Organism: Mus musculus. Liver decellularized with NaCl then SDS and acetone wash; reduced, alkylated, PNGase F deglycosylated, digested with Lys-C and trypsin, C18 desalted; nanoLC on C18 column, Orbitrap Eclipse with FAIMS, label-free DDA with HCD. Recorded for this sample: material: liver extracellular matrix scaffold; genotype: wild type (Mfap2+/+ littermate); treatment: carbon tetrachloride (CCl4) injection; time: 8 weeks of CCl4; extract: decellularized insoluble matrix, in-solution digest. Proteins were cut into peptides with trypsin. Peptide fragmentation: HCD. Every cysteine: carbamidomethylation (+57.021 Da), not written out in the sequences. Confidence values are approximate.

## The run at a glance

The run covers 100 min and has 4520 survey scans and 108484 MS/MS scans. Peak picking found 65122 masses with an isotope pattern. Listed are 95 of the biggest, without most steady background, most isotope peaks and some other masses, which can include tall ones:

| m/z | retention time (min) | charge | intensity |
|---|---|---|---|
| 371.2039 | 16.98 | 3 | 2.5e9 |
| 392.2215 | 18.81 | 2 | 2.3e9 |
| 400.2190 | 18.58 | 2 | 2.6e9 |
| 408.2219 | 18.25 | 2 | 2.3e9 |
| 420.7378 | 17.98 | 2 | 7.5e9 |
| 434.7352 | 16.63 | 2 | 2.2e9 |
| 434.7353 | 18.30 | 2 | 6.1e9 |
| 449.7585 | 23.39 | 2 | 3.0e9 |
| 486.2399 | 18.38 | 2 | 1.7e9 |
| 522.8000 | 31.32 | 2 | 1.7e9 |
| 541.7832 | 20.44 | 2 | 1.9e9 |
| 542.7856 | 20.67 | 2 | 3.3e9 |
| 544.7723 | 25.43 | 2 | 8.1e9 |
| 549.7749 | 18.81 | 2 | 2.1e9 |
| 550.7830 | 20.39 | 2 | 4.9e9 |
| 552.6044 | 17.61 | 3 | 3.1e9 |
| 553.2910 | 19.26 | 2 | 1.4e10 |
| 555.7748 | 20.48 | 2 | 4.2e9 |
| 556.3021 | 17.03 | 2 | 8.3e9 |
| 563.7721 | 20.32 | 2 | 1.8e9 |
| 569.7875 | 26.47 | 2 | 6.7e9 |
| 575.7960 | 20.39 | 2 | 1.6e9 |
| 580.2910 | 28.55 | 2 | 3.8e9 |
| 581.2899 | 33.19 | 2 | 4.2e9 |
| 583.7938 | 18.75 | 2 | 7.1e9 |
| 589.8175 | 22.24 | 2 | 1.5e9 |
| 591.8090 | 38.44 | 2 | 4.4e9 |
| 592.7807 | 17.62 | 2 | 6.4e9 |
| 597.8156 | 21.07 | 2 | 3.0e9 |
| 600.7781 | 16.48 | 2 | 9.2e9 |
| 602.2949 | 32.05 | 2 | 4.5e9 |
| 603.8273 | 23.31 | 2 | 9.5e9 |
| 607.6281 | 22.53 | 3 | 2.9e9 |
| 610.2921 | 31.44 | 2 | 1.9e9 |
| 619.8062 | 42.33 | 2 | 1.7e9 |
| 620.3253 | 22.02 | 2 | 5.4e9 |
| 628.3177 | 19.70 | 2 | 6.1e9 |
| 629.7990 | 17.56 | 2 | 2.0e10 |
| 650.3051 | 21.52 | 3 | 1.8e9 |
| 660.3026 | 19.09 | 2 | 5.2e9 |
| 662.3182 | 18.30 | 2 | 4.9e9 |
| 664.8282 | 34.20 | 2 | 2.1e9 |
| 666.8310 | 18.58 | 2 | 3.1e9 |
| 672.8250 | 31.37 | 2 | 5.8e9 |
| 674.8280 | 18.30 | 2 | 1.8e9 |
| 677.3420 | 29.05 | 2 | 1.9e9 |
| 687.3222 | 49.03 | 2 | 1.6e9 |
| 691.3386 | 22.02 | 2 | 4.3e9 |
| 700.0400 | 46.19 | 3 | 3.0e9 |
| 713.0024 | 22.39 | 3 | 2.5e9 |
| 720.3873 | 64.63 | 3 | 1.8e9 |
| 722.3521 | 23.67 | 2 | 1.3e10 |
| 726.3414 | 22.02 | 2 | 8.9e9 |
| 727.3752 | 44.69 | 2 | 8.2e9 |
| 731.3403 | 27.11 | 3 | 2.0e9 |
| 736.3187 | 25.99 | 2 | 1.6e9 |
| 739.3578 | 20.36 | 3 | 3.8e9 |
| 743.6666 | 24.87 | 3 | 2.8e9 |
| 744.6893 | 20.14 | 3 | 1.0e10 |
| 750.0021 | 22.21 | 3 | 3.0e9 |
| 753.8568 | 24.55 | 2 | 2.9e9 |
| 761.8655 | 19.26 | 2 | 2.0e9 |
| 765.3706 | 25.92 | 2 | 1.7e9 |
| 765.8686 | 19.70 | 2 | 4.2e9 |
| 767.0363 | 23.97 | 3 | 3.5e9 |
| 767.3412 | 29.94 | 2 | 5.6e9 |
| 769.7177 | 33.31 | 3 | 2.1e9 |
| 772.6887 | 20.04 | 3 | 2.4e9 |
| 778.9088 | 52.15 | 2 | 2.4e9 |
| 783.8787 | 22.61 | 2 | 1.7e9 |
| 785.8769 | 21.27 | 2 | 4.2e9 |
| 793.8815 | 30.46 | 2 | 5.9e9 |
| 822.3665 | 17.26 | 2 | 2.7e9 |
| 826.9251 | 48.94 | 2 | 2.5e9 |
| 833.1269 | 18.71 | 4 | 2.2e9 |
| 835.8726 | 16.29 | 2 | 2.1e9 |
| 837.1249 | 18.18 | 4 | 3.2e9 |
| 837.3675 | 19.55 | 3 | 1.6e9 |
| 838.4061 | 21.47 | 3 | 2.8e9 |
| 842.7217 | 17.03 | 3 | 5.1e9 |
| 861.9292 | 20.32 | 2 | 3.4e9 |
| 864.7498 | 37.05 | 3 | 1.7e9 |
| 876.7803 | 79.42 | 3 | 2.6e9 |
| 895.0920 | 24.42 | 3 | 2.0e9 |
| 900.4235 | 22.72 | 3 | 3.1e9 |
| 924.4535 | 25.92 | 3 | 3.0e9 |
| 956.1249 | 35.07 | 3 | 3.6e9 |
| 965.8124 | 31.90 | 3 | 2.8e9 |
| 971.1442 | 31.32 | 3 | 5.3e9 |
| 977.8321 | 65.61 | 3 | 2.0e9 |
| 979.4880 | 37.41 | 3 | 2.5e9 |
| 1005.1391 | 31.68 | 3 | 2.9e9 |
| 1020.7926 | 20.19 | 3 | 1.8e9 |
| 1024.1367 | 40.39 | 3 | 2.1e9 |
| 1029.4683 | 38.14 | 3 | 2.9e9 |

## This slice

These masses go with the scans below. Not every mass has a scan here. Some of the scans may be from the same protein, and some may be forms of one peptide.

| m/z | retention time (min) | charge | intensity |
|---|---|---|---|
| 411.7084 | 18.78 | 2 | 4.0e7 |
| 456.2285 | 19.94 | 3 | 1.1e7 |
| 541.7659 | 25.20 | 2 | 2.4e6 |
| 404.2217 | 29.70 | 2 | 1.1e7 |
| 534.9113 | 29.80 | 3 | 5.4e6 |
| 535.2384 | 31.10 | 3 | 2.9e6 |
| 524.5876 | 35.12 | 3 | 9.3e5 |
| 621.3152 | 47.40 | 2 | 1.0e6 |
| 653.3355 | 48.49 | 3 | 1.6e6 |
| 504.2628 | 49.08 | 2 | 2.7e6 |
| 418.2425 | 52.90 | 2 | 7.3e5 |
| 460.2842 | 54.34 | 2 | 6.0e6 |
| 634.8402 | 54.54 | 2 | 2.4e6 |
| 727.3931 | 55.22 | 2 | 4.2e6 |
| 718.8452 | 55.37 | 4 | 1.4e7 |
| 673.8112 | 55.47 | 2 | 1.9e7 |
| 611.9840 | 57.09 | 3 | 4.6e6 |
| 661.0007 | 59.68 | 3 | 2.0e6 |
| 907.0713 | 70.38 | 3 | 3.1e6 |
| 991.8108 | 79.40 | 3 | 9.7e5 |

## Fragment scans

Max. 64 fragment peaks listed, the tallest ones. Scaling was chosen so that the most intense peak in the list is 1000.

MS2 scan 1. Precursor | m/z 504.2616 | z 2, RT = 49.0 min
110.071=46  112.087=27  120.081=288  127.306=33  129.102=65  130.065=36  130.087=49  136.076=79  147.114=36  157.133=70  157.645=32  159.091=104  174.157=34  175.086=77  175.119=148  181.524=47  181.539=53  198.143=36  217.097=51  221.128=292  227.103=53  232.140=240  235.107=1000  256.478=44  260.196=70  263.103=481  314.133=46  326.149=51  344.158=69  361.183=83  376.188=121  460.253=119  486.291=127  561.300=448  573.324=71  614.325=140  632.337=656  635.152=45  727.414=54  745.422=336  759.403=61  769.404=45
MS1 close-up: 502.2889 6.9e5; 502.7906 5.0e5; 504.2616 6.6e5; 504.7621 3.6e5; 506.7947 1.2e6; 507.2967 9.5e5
Marked peaks: a2 (235.107), y6 (632.337), b2 (263.103), y5 (561.300), y7 (745.422), imm F (120.081), y2 (232.140), y1 (175.119), y6-H2O (614.325), b3 (376.188), y4 (460.253), y3 (361.183), y3-NH3 (344.158), y7-H2O (727.414), imm R-NH3 (112.087)
What it could be: {"DFLATVEGR": "confident"}
From: G-patch domain and KOW motifs-containing protein (Gpkow, Q56A08)

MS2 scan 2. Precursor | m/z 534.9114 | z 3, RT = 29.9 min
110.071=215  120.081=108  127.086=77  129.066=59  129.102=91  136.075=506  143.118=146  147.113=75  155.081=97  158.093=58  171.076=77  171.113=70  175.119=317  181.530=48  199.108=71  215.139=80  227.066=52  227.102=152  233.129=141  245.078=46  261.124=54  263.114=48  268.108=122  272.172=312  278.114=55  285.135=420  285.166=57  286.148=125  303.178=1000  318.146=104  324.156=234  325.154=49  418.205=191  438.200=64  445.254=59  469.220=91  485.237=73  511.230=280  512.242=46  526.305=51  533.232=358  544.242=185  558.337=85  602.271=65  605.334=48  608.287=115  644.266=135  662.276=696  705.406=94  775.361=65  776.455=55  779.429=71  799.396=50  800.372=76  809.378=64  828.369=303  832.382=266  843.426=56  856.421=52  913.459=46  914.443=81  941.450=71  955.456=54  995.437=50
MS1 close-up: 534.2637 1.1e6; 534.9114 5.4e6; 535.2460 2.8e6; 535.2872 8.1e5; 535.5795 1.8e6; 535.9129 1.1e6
Marked peaks: y2 (303.178), y5 (662.276), imm Y (136.075), b2 (285.135), y4 (533.232), y1 (175.119), b7 (828.369), b4 (511.230), y7 (832.382), internal PEP (324.156), imm H (110.071), y3 (418.205), internal PEPYG (544.242), internal PE (227.102), internal GL-CO (143.118), internal PY-CO (233.129), y5-H2O (644.266), y2-NH3 (286.148), b5 (608.287), imm F (120.081), internal PYG (318.146), a7 (800.372), internal PE-CO (199.108), b8 (941.450), internal GL (171.113), y6 (775.361), y10-H2O²⁺ (602.271), y1-NH3 (158.093), y2-H2O (285.166), internal PY (261.124), internal ED-H2O (227.066), y8 (995.437), a8 (913.459), internal ED (245.078)
What it could be: {"FHPEPYGLEDDQR": "confident"}
From: Catenin delta-1 (Ctnnd1, P30999)

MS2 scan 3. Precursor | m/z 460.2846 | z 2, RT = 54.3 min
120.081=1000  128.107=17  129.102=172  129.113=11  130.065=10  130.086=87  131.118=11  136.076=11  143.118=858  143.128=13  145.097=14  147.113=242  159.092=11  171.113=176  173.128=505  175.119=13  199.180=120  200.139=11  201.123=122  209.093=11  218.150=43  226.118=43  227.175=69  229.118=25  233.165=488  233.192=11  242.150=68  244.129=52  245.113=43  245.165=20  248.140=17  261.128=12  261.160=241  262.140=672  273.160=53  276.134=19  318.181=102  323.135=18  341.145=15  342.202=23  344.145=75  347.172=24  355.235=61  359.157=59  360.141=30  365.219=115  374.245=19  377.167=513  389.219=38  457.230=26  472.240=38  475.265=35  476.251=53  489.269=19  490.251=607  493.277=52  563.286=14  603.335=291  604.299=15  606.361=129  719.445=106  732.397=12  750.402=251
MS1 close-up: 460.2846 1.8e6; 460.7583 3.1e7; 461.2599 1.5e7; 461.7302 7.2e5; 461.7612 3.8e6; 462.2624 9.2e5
Marked peaks: imm F (120.081), a2 (173.128), y1 (147.113), y1-H2O (129.102), y5 (606.361), b2 (201.123), y3 (365.219), y6 (719.445), y1-NH3 (130.086), internal ILQ (355.235), y4-NH3 (476.251), y4 (493.277), y2 (218.150), internal LQF (389.219), y4-H2O (475.265), internal QFA (347.172), y2-H2O (200.139)
What it could be: {"SLILQFAK": "confident"}
From: 6-phosphofructo-2-kinase/fructose-2,6-bisphosphatase 1 (Pfkfb1, P70266)
Further peaks fit a co-eluting peptide: GLFIIDDK (2+, m/z 460.76): b2 (171.113), y2 (262.140), b3 (318.181), y3 (377.167), y4 (490.251), y5 (603.335), y6 (750.402)

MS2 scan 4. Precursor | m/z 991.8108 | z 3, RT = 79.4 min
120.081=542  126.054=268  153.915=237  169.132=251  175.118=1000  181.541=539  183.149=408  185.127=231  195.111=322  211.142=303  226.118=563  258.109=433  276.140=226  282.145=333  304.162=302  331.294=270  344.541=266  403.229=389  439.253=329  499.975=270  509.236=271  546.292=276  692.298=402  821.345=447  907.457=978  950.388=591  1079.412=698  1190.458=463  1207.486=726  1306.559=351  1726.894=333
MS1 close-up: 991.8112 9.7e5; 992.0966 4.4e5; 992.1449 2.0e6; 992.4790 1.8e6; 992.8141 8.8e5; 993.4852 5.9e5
Marked peaks: y1 (175.118), b8 (907.457), y9 (1207.486), y7 (950.388), imm F (120.081), y9-NH3 (1190.458), y6 (821.345), internal QE (258.109), internal PL-CO (183.149), y5 (692.298), y3 (403.229), y10 (1306.559), internal PLLD (439.253), internal PP (195.111), internal PL (211.142), y2 (304.162), internal PTTVF (546.292), internal VFDF (509.236), a2 (169.132)
What it could be: {"VPTTVFDFPPPLLDQVQEEECEVER": "fairly confident"}
From: Rho guanine nucleotide exchange factor 12 (Arhgef12, Q8R4H2)

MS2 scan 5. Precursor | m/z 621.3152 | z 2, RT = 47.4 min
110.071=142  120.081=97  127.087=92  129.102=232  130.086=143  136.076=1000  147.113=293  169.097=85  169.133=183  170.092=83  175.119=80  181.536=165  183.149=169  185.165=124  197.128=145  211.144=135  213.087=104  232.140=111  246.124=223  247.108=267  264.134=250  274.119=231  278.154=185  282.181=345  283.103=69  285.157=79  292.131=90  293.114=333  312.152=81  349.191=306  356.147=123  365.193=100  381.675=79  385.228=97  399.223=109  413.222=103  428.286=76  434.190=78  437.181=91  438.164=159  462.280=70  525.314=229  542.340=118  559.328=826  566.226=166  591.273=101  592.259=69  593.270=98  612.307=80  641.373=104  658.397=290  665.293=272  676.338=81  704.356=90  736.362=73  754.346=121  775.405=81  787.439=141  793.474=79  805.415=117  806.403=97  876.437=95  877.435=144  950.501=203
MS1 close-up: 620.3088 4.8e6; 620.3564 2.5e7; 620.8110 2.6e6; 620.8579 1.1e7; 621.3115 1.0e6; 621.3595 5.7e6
Marked peaks: imm Y (136.076), y5 (559.328), internal PIA (282.181), internal YE (293.114), y3 (349.191), y1 (147.113), y6 (658.397), b5-H2O (665.293), a2 (264.134), y1-H2O (129.102), b2-H2O (274.119), y8 (950.501), y2 (278.154), internal VP-CO (169.133), internal PI-CO (183.149), b4-H2O (566.226), b3-NH3 (438.164), internal VP (197.128), y1-NH3 (130.086), y7 (787.439), internal PI (211.144), y6-NH3 (641.373), internal PIAM (413.222), b3-H2O (437.181), b2 (292.131), precursor-H2O²⁺ (612.307), y4 (462.280)
What it could be: {"QYYEVPIAMK": "confident"}
From: Coiled-coil domain-containing protein 80 (Ccdc80, Q8R2G6)

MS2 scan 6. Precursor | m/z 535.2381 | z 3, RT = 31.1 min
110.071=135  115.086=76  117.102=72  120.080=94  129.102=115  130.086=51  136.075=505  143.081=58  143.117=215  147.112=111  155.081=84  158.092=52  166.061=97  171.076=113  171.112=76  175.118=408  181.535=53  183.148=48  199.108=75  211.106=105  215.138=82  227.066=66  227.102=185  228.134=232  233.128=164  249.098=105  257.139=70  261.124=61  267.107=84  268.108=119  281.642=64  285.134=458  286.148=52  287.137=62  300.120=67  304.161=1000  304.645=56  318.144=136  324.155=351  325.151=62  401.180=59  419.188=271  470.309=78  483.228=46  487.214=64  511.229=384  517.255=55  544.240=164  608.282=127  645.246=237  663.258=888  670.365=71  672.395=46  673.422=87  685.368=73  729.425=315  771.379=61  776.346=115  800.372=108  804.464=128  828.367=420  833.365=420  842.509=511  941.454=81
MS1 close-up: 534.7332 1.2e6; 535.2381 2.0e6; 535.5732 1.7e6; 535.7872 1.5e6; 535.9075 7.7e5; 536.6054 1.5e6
Relative to scan 2, the neutral mass is about 0.98 Da heavier. Recurring here: scan 2's b2, b4, b5, b7, b8 and y1. Moved by the same mass: scan 2's y2 to 304.161, y3 to 419.188, y5 to 663.258, y6 to 776.346, y7 to 833.365.
Marked peaks: y2 (304.161), y5 (663.258), imm Y (136.075), b2 (285.134), y7 (833.365), b7 (828.367), y1 (175.118), b4 (511.229), internal PEP (324.155), y3 (419.188), y5-H2O (645.246), internal GL-CO (143.117), internal PE (227.102), internal PY-CO (233.128), internal PEPYG (544.240), internal PYG (318.144), imm H (110.071), b5 (608.282), y6 (776.346), a7 (800.372), imm F (120.080), b8 (941.454), internal GL (171.112), internal PE-CO (199.108), a2 (257.139), y2-NH3 (287.137), internal PY (261.124), y3-H2O (401.180), b5²⁺ (304.645), y1-NH3 (158.092)
What it could be: {"FHPEPYGLEDDQ(+0.98)R": "confident"}
From: Catenin delta-1 (Ctnnd1, P30999)

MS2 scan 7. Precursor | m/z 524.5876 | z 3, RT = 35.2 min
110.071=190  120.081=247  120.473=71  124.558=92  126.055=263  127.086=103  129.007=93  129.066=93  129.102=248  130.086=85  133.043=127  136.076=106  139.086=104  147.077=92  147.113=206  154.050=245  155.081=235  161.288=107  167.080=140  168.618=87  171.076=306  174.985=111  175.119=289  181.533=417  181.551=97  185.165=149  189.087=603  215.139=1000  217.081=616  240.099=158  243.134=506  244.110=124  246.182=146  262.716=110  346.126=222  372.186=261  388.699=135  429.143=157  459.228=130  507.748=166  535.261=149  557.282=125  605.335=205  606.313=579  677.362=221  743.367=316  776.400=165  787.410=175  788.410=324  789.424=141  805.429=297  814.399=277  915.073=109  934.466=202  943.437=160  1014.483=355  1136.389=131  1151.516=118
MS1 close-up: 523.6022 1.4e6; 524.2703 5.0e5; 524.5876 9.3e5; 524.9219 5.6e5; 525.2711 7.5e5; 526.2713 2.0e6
Marked peaks: b2 (217.081), a2 (189.087), y5 (606.313), y9 (1014.483), y6 (743.367), y1 (175.119), y7 (814.399), y6²⁺ (372.186), b3 (346.126), imm H (110.071), y9²⁺ (507.748), y8 (943.437), y4 (535.261), imm C(cam) (133.043), y10²⁺ (557.282)
What it could be: {"SEELVAEAHALCSR": "confident"}
From: Inhibitor of nuclear factor kappa-B kinase subunit beta (Ikbkb, O88351)

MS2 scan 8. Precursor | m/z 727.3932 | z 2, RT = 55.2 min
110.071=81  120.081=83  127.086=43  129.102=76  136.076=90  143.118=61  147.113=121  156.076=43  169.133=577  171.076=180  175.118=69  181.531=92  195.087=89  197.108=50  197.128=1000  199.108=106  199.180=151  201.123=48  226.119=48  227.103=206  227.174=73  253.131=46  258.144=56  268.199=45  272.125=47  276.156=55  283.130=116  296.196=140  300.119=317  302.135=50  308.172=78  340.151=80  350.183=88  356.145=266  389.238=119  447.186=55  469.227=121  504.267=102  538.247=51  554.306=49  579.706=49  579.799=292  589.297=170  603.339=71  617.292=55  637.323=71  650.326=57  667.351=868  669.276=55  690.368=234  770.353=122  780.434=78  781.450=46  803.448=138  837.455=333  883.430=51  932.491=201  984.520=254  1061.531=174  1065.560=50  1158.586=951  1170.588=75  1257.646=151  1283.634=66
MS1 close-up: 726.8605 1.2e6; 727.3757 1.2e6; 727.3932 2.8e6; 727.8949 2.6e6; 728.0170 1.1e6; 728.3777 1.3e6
Marked peaks: b2 (197.128), y10 (1158.586), a2 (169.133), y10²⁺ (579.799), internal PEE (356.145), y6 (690.368), internal PE (227.103), y8 (932.491), y9 (1061.531), y11 (1257.646), b3 (296.196), y7 (803.448), y1 (147.113), internal PEEI (469.227), y3 (389.238), internal PE-CO (199.108), y4 (504.267), y1-H2O (129.102), y5 (603.339), y2-H2O (258.144), y2 (276.156), b10 (1065.560), internal SVD (302.135), internal IS (201.123), a3 (268.199)
What it could be: {"VPVPEEISVDLEK": "confident"}
From: Rho guanine nucleotide exchange factor 12 (Arhgef12, Q8R4H2)

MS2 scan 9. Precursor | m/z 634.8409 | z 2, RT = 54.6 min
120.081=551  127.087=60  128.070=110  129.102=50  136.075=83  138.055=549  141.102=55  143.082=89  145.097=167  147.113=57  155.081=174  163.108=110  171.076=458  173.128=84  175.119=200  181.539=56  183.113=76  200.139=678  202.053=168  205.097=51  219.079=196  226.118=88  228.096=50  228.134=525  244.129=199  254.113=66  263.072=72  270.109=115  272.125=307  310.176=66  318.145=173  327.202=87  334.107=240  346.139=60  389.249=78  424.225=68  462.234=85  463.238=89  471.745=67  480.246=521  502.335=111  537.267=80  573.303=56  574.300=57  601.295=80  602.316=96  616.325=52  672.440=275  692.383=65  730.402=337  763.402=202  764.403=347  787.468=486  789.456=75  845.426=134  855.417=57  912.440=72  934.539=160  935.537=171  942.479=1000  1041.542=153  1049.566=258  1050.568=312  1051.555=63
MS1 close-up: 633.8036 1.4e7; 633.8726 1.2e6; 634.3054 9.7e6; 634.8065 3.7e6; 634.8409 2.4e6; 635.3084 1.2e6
Marked peaks: y9 (942.479), a2 (200.139), b2 (228.134), y7 (730.402), y1 (175.119), y10 (1041.542), y8 (845.426), internal PDG (270.109), b3 (327.202), y9²⁺ (471.745), b3-NH3 (310.176)
What it could be: {"NIVPDGAALGWR": "fairly confident"}
From: Receptor-transporting protein 4 (Rtp4, Q9ER80)

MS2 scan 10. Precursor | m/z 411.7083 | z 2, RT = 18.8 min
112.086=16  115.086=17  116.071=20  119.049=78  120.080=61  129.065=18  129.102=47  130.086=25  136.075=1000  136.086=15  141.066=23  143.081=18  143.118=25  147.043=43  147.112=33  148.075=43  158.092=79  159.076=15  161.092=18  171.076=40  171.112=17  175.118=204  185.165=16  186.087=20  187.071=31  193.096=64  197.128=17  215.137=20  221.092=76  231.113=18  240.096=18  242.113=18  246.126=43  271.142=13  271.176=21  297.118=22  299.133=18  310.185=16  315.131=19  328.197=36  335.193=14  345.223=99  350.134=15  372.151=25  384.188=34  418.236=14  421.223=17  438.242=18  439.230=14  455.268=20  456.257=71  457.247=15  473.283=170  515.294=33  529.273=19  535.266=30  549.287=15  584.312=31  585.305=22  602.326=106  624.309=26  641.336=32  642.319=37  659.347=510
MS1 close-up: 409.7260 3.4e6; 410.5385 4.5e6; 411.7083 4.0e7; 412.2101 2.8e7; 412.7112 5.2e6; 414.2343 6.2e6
Marked peaks: imm Y (136.075), y6 (659.347), y1 (175.118), y4 (473.283), y5 (602.326), y3 (345.223), y1-NH3 (158.092), b2 (221.092), y4-NH3 (456.257), a2 (193.096), y6-NH3 (642.319), y3-NH3 (328.197), y6-H2O (641.336), y5-H2O (584.312), internal GE (187.071), internal GEQG (372.151), internal GL-CO (143.118), internal GEQ-H2O (297.118), y2-NH3 (271.176), y4-H2O (455.268), internal QG (186.087), internal GEQ (315.131), internal GL (171.112), imm R-NH3 (112.086), internal GE-CO (159.076), b3 (350.134)
What it could be: {"YGEQGLR": "confident"}
From: DnaJ homolog subfamily A member 2 (Dnaja2, Q9QYJ0)

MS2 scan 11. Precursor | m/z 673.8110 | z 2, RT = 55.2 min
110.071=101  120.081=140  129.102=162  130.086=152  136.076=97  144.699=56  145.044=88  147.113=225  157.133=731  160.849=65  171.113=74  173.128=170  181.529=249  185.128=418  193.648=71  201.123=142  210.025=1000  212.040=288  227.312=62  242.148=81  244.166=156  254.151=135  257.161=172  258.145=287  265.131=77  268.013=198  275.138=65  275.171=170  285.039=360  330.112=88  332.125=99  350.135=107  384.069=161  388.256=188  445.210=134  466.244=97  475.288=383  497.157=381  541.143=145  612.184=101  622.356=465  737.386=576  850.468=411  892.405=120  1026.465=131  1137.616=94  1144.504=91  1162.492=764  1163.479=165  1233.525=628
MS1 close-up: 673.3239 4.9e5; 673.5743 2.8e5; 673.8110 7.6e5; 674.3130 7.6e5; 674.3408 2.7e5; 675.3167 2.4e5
Marked peaks: none made
What it could be: not identified

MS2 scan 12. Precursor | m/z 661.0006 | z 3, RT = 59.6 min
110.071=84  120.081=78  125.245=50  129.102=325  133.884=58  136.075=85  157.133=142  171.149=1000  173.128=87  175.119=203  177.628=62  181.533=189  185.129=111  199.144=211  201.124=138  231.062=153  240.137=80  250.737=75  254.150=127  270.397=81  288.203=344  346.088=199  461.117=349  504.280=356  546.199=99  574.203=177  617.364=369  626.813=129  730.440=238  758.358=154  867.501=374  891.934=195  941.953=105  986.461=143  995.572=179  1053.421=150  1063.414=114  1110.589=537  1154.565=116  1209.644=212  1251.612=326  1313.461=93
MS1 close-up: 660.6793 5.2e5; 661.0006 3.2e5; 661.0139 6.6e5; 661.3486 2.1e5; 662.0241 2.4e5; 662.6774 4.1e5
Marked peaks: a2 (171.149), y9 (1110.589), y7 (867.501), y5 (617.364), y4 (504.280), internal DDDD (461.117), y2 (288.203), y6 (730.440), y10 (1209.644), b2 (199.144), y1 (175.119), internal DDD (346.088), y15²⁺ (891.934), y8 (995.572), internal DD (231.062), internal IS (201.124), internal IS-CO (173.128), imm H (110.071)
What it could be: {"VVDDDDLVDQHLISELR": "confident"}
From: Coiled-coil domain-containing protein 80 (Ccdc80, Q8R2G6)

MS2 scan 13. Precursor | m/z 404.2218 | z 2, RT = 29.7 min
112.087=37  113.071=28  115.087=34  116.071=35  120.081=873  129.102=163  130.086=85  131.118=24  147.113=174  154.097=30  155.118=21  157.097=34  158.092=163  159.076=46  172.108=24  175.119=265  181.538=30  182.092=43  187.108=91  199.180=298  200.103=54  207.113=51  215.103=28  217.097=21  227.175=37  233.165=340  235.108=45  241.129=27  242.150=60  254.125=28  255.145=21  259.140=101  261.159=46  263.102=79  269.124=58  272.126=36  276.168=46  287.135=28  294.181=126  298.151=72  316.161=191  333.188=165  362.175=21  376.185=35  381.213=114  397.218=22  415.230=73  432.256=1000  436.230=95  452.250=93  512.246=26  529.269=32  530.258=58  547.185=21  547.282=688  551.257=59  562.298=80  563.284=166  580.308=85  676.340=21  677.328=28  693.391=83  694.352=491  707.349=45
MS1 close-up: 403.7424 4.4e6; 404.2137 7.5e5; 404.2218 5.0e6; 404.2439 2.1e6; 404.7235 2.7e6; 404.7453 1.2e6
Marked peaks: y4 (432.256), imm F (120.081), y5 (547.282), y6 (694.352), a2 (233.165), y1 (175.119), y3-NH3 (316.161), y3 (333.188), y1-NH3 (158.092), internal VG-CO (129.102), y2-NH3 (259.140), internal DV-CO (187.108), internal FD (263.102), y4-NH3 (415.230), y5-NH3 (530.258), b2 (261.159), internal GT (159.076), y2 (276.168), internal FD-CO (235.108), imm R-NH3 (112.087), internal DVG (272.126), b3 (376.185), internal VG (157.097), y5-H2O (529.269), internal DV (215.103), y6-NH3 (677.328), y6-H2O (676.340)
What it could be: {"IFDVGTR": "confident"}
From: 6-phosphofructo-2-kinase/fructose-2,6-bisphosphatase 1 (Pfkfb1, P70266) (or a close relative)

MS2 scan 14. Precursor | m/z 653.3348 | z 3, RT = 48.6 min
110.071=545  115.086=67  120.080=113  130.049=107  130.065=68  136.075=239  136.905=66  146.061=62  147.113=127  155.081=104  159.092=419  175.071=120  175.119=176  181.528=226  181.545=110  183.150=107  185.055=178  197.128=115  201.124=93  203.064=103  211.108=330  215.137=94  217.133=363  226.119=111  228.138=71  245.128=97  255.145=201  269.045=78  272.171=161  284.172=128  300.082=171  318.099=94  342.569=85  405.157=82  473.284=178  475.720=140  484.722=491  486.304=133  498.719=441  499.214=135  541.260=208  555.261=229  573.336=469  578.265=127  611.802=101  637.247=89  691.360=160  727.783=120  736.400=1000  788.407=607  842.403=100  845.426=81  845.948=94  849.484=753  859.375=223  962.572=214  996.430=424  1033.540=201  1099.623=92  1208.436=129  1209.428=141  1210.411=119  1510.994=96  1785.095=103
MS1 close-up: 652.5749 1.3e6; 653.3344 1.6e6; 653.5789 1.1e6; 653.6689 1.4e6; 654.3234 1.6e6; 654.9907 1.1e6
Marked peaks: y6 (736.400), y7 (849.484), y13-H2O²⁺ (788.407), imm H (110.071), y5 (573.336), b9²⁺ (498.719), b9 (996.430), b2 (211.108), imm Y (136.075), b10²⁺ (555.261), b8 (859.375), y8 (962.572), y2-NH3 (255.145), y1 (175.119), y2 (272.171), y4 (486.304), internal TI-H2O (197.128), internal PQ (226.119), internal GP (155.081), b11²⁺ (611.802), internal TI (215.137), y9 (1099.623)
What it could be: {"LN(-17.03)GPQDHNHLLYSTIPR": "tentative", "LNGPQDHN(-17.03)HLLYSTIPR": "doubtful", "LNGPQ(-17.03)DHNHLLYSTIPR": "doubtful"}
Localization is not certain.
From: Catenin delta-1 (Ctnnd1, P30999), if the peptide is right

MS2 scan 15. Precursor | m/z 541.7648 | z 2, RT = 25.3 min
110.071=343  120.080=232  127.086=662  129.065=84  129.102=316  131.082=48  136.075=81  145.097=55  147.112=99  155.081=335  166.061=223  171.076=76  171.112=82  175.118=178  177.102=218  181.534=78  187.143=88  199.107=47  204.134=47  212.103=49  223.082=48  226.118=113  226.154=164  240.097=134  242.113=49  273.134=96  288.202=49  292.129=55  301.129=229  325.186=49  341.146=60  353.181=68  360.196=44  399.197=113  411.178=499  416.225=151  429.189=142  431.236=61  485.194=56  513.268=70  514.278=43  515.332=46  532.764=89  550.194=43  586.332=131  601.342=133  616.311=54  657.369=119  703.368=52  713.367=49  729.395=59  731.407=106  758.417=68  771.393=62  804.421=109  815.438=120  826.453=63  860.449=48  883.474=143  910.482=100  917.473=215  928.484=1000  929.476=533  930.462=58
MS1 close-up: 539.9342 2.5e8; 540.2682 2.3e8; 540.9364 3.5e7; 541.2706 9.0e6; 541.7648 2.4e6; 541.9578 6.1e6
Marked peaks: imm H (110.071), b1 (166.061), y8 (917.473), y1 (175.118), y6 (731.407), precursor-H2O²⁺ (532.764), b6²⁺ (341.146), y2 (288.202), b2 (223.082), y7 (860.449), y4 (515.332), b5-H2O (550.194)
What it could be: {"(+27.99)-HGESELNLR": "leaning"}
From: 6-phosphofructo-2-kinase/fructose-2,6-bisphosphatase 1 (Pfkfb1, P70266), if the peptide is right

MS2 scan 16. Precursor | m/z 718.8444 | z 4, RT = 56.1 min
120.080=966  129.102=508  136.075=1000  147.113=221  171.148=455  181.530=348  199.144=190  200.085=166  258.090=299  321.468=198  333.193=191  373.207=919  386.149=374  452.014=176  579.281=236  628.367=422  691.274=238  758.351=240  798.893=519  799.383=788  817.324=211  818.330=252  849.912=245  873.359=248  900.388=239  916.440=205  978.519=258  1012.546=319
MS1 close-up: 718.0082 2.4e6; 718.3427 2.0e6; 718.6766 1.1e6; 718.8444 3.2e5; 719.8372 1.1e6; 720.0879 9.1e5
Marked peaks: none made
What it could be: unassigned

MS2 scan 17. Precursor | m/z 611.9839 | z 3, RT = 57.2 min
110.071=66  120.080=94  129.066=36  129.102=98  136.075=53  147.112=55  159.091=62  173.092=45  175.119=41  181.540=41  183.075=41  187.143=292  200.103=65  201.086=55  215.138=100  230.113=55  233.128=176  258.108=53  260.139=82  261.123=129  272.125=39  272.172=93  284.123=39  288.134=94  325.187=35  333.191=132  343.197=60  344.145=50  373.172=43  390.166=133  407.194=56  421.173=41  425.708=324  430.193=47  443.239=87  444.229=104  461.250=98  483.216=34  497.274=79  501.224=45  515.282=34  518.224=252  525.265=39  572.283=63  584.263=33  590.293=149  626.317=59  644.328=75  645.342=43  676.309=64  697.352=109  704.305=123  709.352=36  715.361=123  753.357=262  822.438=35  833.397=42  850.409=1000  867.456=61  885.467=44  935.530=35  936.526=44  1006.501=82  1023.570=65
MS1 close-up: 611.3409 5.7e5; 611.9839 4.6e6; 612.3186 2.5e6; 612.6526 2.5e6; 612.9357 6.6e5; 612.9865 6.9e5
Marked peaks: y6 (850.409), y6²⁺ (425.708), a2 (187.143), y5 (753.357), internal PYEQ (518.224), internal PY-CO (233.128), y4 (590.293), internal PYE (390.166), y2 (333.191), internal PY (261.123), b7 (715.361), internal PYEQW (704.305), b7-H2O (697.352), b2 (215.138), y1-H2O (129.102), y3 (461.250), y3-H2O (443.239), y8 (1006.501), b5-H2O (497.274), b6 (644.328), y4-H2O (572.283), imm W (159.091), b9-H2O (867.456), b3 (343.197), b6-H2O (626.317), internal QT (230.113), internal AE (201.086), y1 (147.112), internal EQ (258.108), imm Y (136.075), internal QTAE (430.193), internal TA (173.092), b9 (885.467), internal TAEA (373.172), internal YEQ (421.173), internal AE-H2O (183.075), internal AEA (272.125), b3-H2O (325.187), b5 (515.282)
What it could be: {"TIQTAEALGVPYEQWK": "confident"}
From: 6-phosphofructo-2-kinase/fructose-2,6-bisphosphatase 1 (Pfkfb1, P70266)

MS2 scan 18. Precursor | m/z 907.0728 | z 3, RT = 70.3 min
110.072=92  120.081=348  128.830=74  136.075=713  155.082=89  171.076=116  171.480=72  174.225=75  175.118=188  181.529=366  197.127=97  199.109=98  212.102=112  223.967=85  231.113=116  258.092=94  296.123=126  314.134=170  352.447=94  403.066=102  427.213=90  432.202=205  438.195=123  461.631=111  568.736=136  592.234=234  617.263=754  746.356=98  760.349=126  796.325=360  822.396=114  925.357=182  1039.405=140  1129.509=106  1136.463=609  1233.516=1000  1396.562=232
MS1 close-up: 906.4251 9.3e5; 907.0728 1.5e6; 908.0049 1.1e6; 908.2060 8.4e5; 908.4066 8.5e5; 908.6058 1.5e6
Marked peaks: y10 (1233.516), y10²⁺ (617.263), imm Y (136.075), y9 (1136.463), y6 (796.325), imm F (120.081), y4 (592.234), y3 (432.202), y1 (175.118), y7 (925.357), internal PDT (314.134), y8 (1039.405), y9²⁺ (568.736), internal PDT-H2O (296.123), internal PPNE (438.195), b2-H2O (231.113), internal PN (212.102), internal CP (258.092)
What it could be: {"FTAPDTLFAN(+0.98)GSVYPPNEGFCPCR with an M+1 precursor": "fairly confident"}
From: Scavenger receptor class B member 1 (Scarb1, Q61009)

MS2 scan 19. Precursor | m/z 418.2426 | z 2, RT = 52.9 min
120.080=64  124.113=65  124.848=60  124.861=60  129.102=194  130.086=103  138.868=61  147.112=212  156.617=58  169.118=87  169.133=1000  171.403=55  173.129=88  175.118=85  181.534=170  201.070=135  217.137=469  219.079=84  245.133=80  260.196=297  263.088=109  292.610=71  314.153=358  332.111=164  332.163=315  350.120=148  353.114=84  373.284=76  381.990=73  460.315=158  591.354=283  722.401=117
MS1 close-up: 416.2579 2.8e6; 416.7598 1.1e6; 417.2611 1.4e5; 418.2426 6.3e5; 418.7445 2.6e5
Marked peaks: a2 (217.137), internal MSL-H2O (314.153), internal MSL (332.163), y2 (260.196), y5 (591.354), y1 (147.112), y1-H2O (129.102), internal MMS-H2O (332.111), y4 (460.315), internal MMS (350.120), y6 (722.401), y1-NH3 (130.086), b2 (245.133), y3 (373.284)
What it could be: {"LMMSLLK": "confident"}
From: Coiled-coil domain-containing protein 80 (Ccdc80, Q8R2G6)

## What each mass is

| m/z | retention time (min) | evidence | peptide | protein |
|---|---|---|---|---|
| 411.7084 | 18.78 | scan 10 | YGEQGLR | Dnaja2 |
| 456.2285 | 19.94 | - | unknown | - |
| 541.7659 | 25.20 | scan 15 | (+27.99)-HGESELNLR (uncertain) | Pfkfb1, if the peptide is right |
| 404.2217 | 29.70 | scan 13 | IFDVGTR | Pfkfb1 (or a close relative) |
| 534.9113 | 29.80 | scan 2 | FHPEPYGLEDDQR | Ctnnd1 |
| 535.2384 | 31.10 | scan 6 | FHPEPYGLEDDQ(+0.98)R | Ctnnd1 |
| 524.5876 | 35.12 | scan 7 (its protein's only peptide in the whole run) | SEELVAEAHALCSR | Ikbkb (rests on one peptide) |
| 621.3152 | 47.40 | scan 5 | QYYEVPIAMK | Ccdc80 |
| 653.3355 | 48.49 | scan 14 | LN(-17.03)GPQDHNHLLYSTIPR (only a guess) | Ctnnd1, if the peptide is right |
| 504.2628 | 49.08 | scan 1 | DFLATVEGR | Gpkow |
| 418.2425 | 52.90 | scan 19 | LMMSLLK | Ccdc80 |
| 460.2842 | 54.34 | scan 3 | SLILQFAK | Pfkfb1 |
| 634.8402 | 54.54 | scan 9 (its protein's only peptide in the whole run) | NIVPDGAALGWR | Rtp4 (rests on one peptide) |
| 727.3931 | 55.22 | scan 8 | VPVPEEISVDLEK | Arhgef12 |
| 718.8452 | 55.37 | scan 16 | unknown | - |
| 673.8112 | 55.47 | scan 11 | unknown | - |
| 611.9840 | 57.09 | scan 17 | TIQTAEALGVPYEQWK | Pfkfb1 |
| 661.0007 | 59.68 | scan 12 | VVDDDDLVDQHLISELR | Ccdc80 |
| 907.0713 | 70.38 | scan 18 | FTAPDTLFAN(+0.98)GSVYPPNEGFCPCR with an M+1 precursor | Scarb1 |
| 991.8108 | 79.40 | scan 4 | VPTTVFDFPPPLLDQVQEEECEVER | Arhgef12 |

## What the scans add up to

- Scans 3, 13 and 17: 3 peptides of 6-phosphofructo-2-kinase/fructose-2,6-bisphosphatase 1 (Pfkfb1, P70266). These scans cover residues 141-148, 220-226 and 309-324 of its 471 residues. 1 of the peptides could also come from a close relative. Scan 15 may belong here too.
- Scans 4 and 8: 2 peptides of Rho guanine nucleotide exchange factor 12 (Arhgef12, Q8R4H2). These scans cover residues 438-450 and 706-730 of its 1543 residues.
- Scans 5, 12 and 19: 3 peptides of Coiled-coil domain-containing protein 80 (Ccdc80, Q8R2G6). These scans cover residues 166-172, 685-701 and 724-733 of its 949 residues.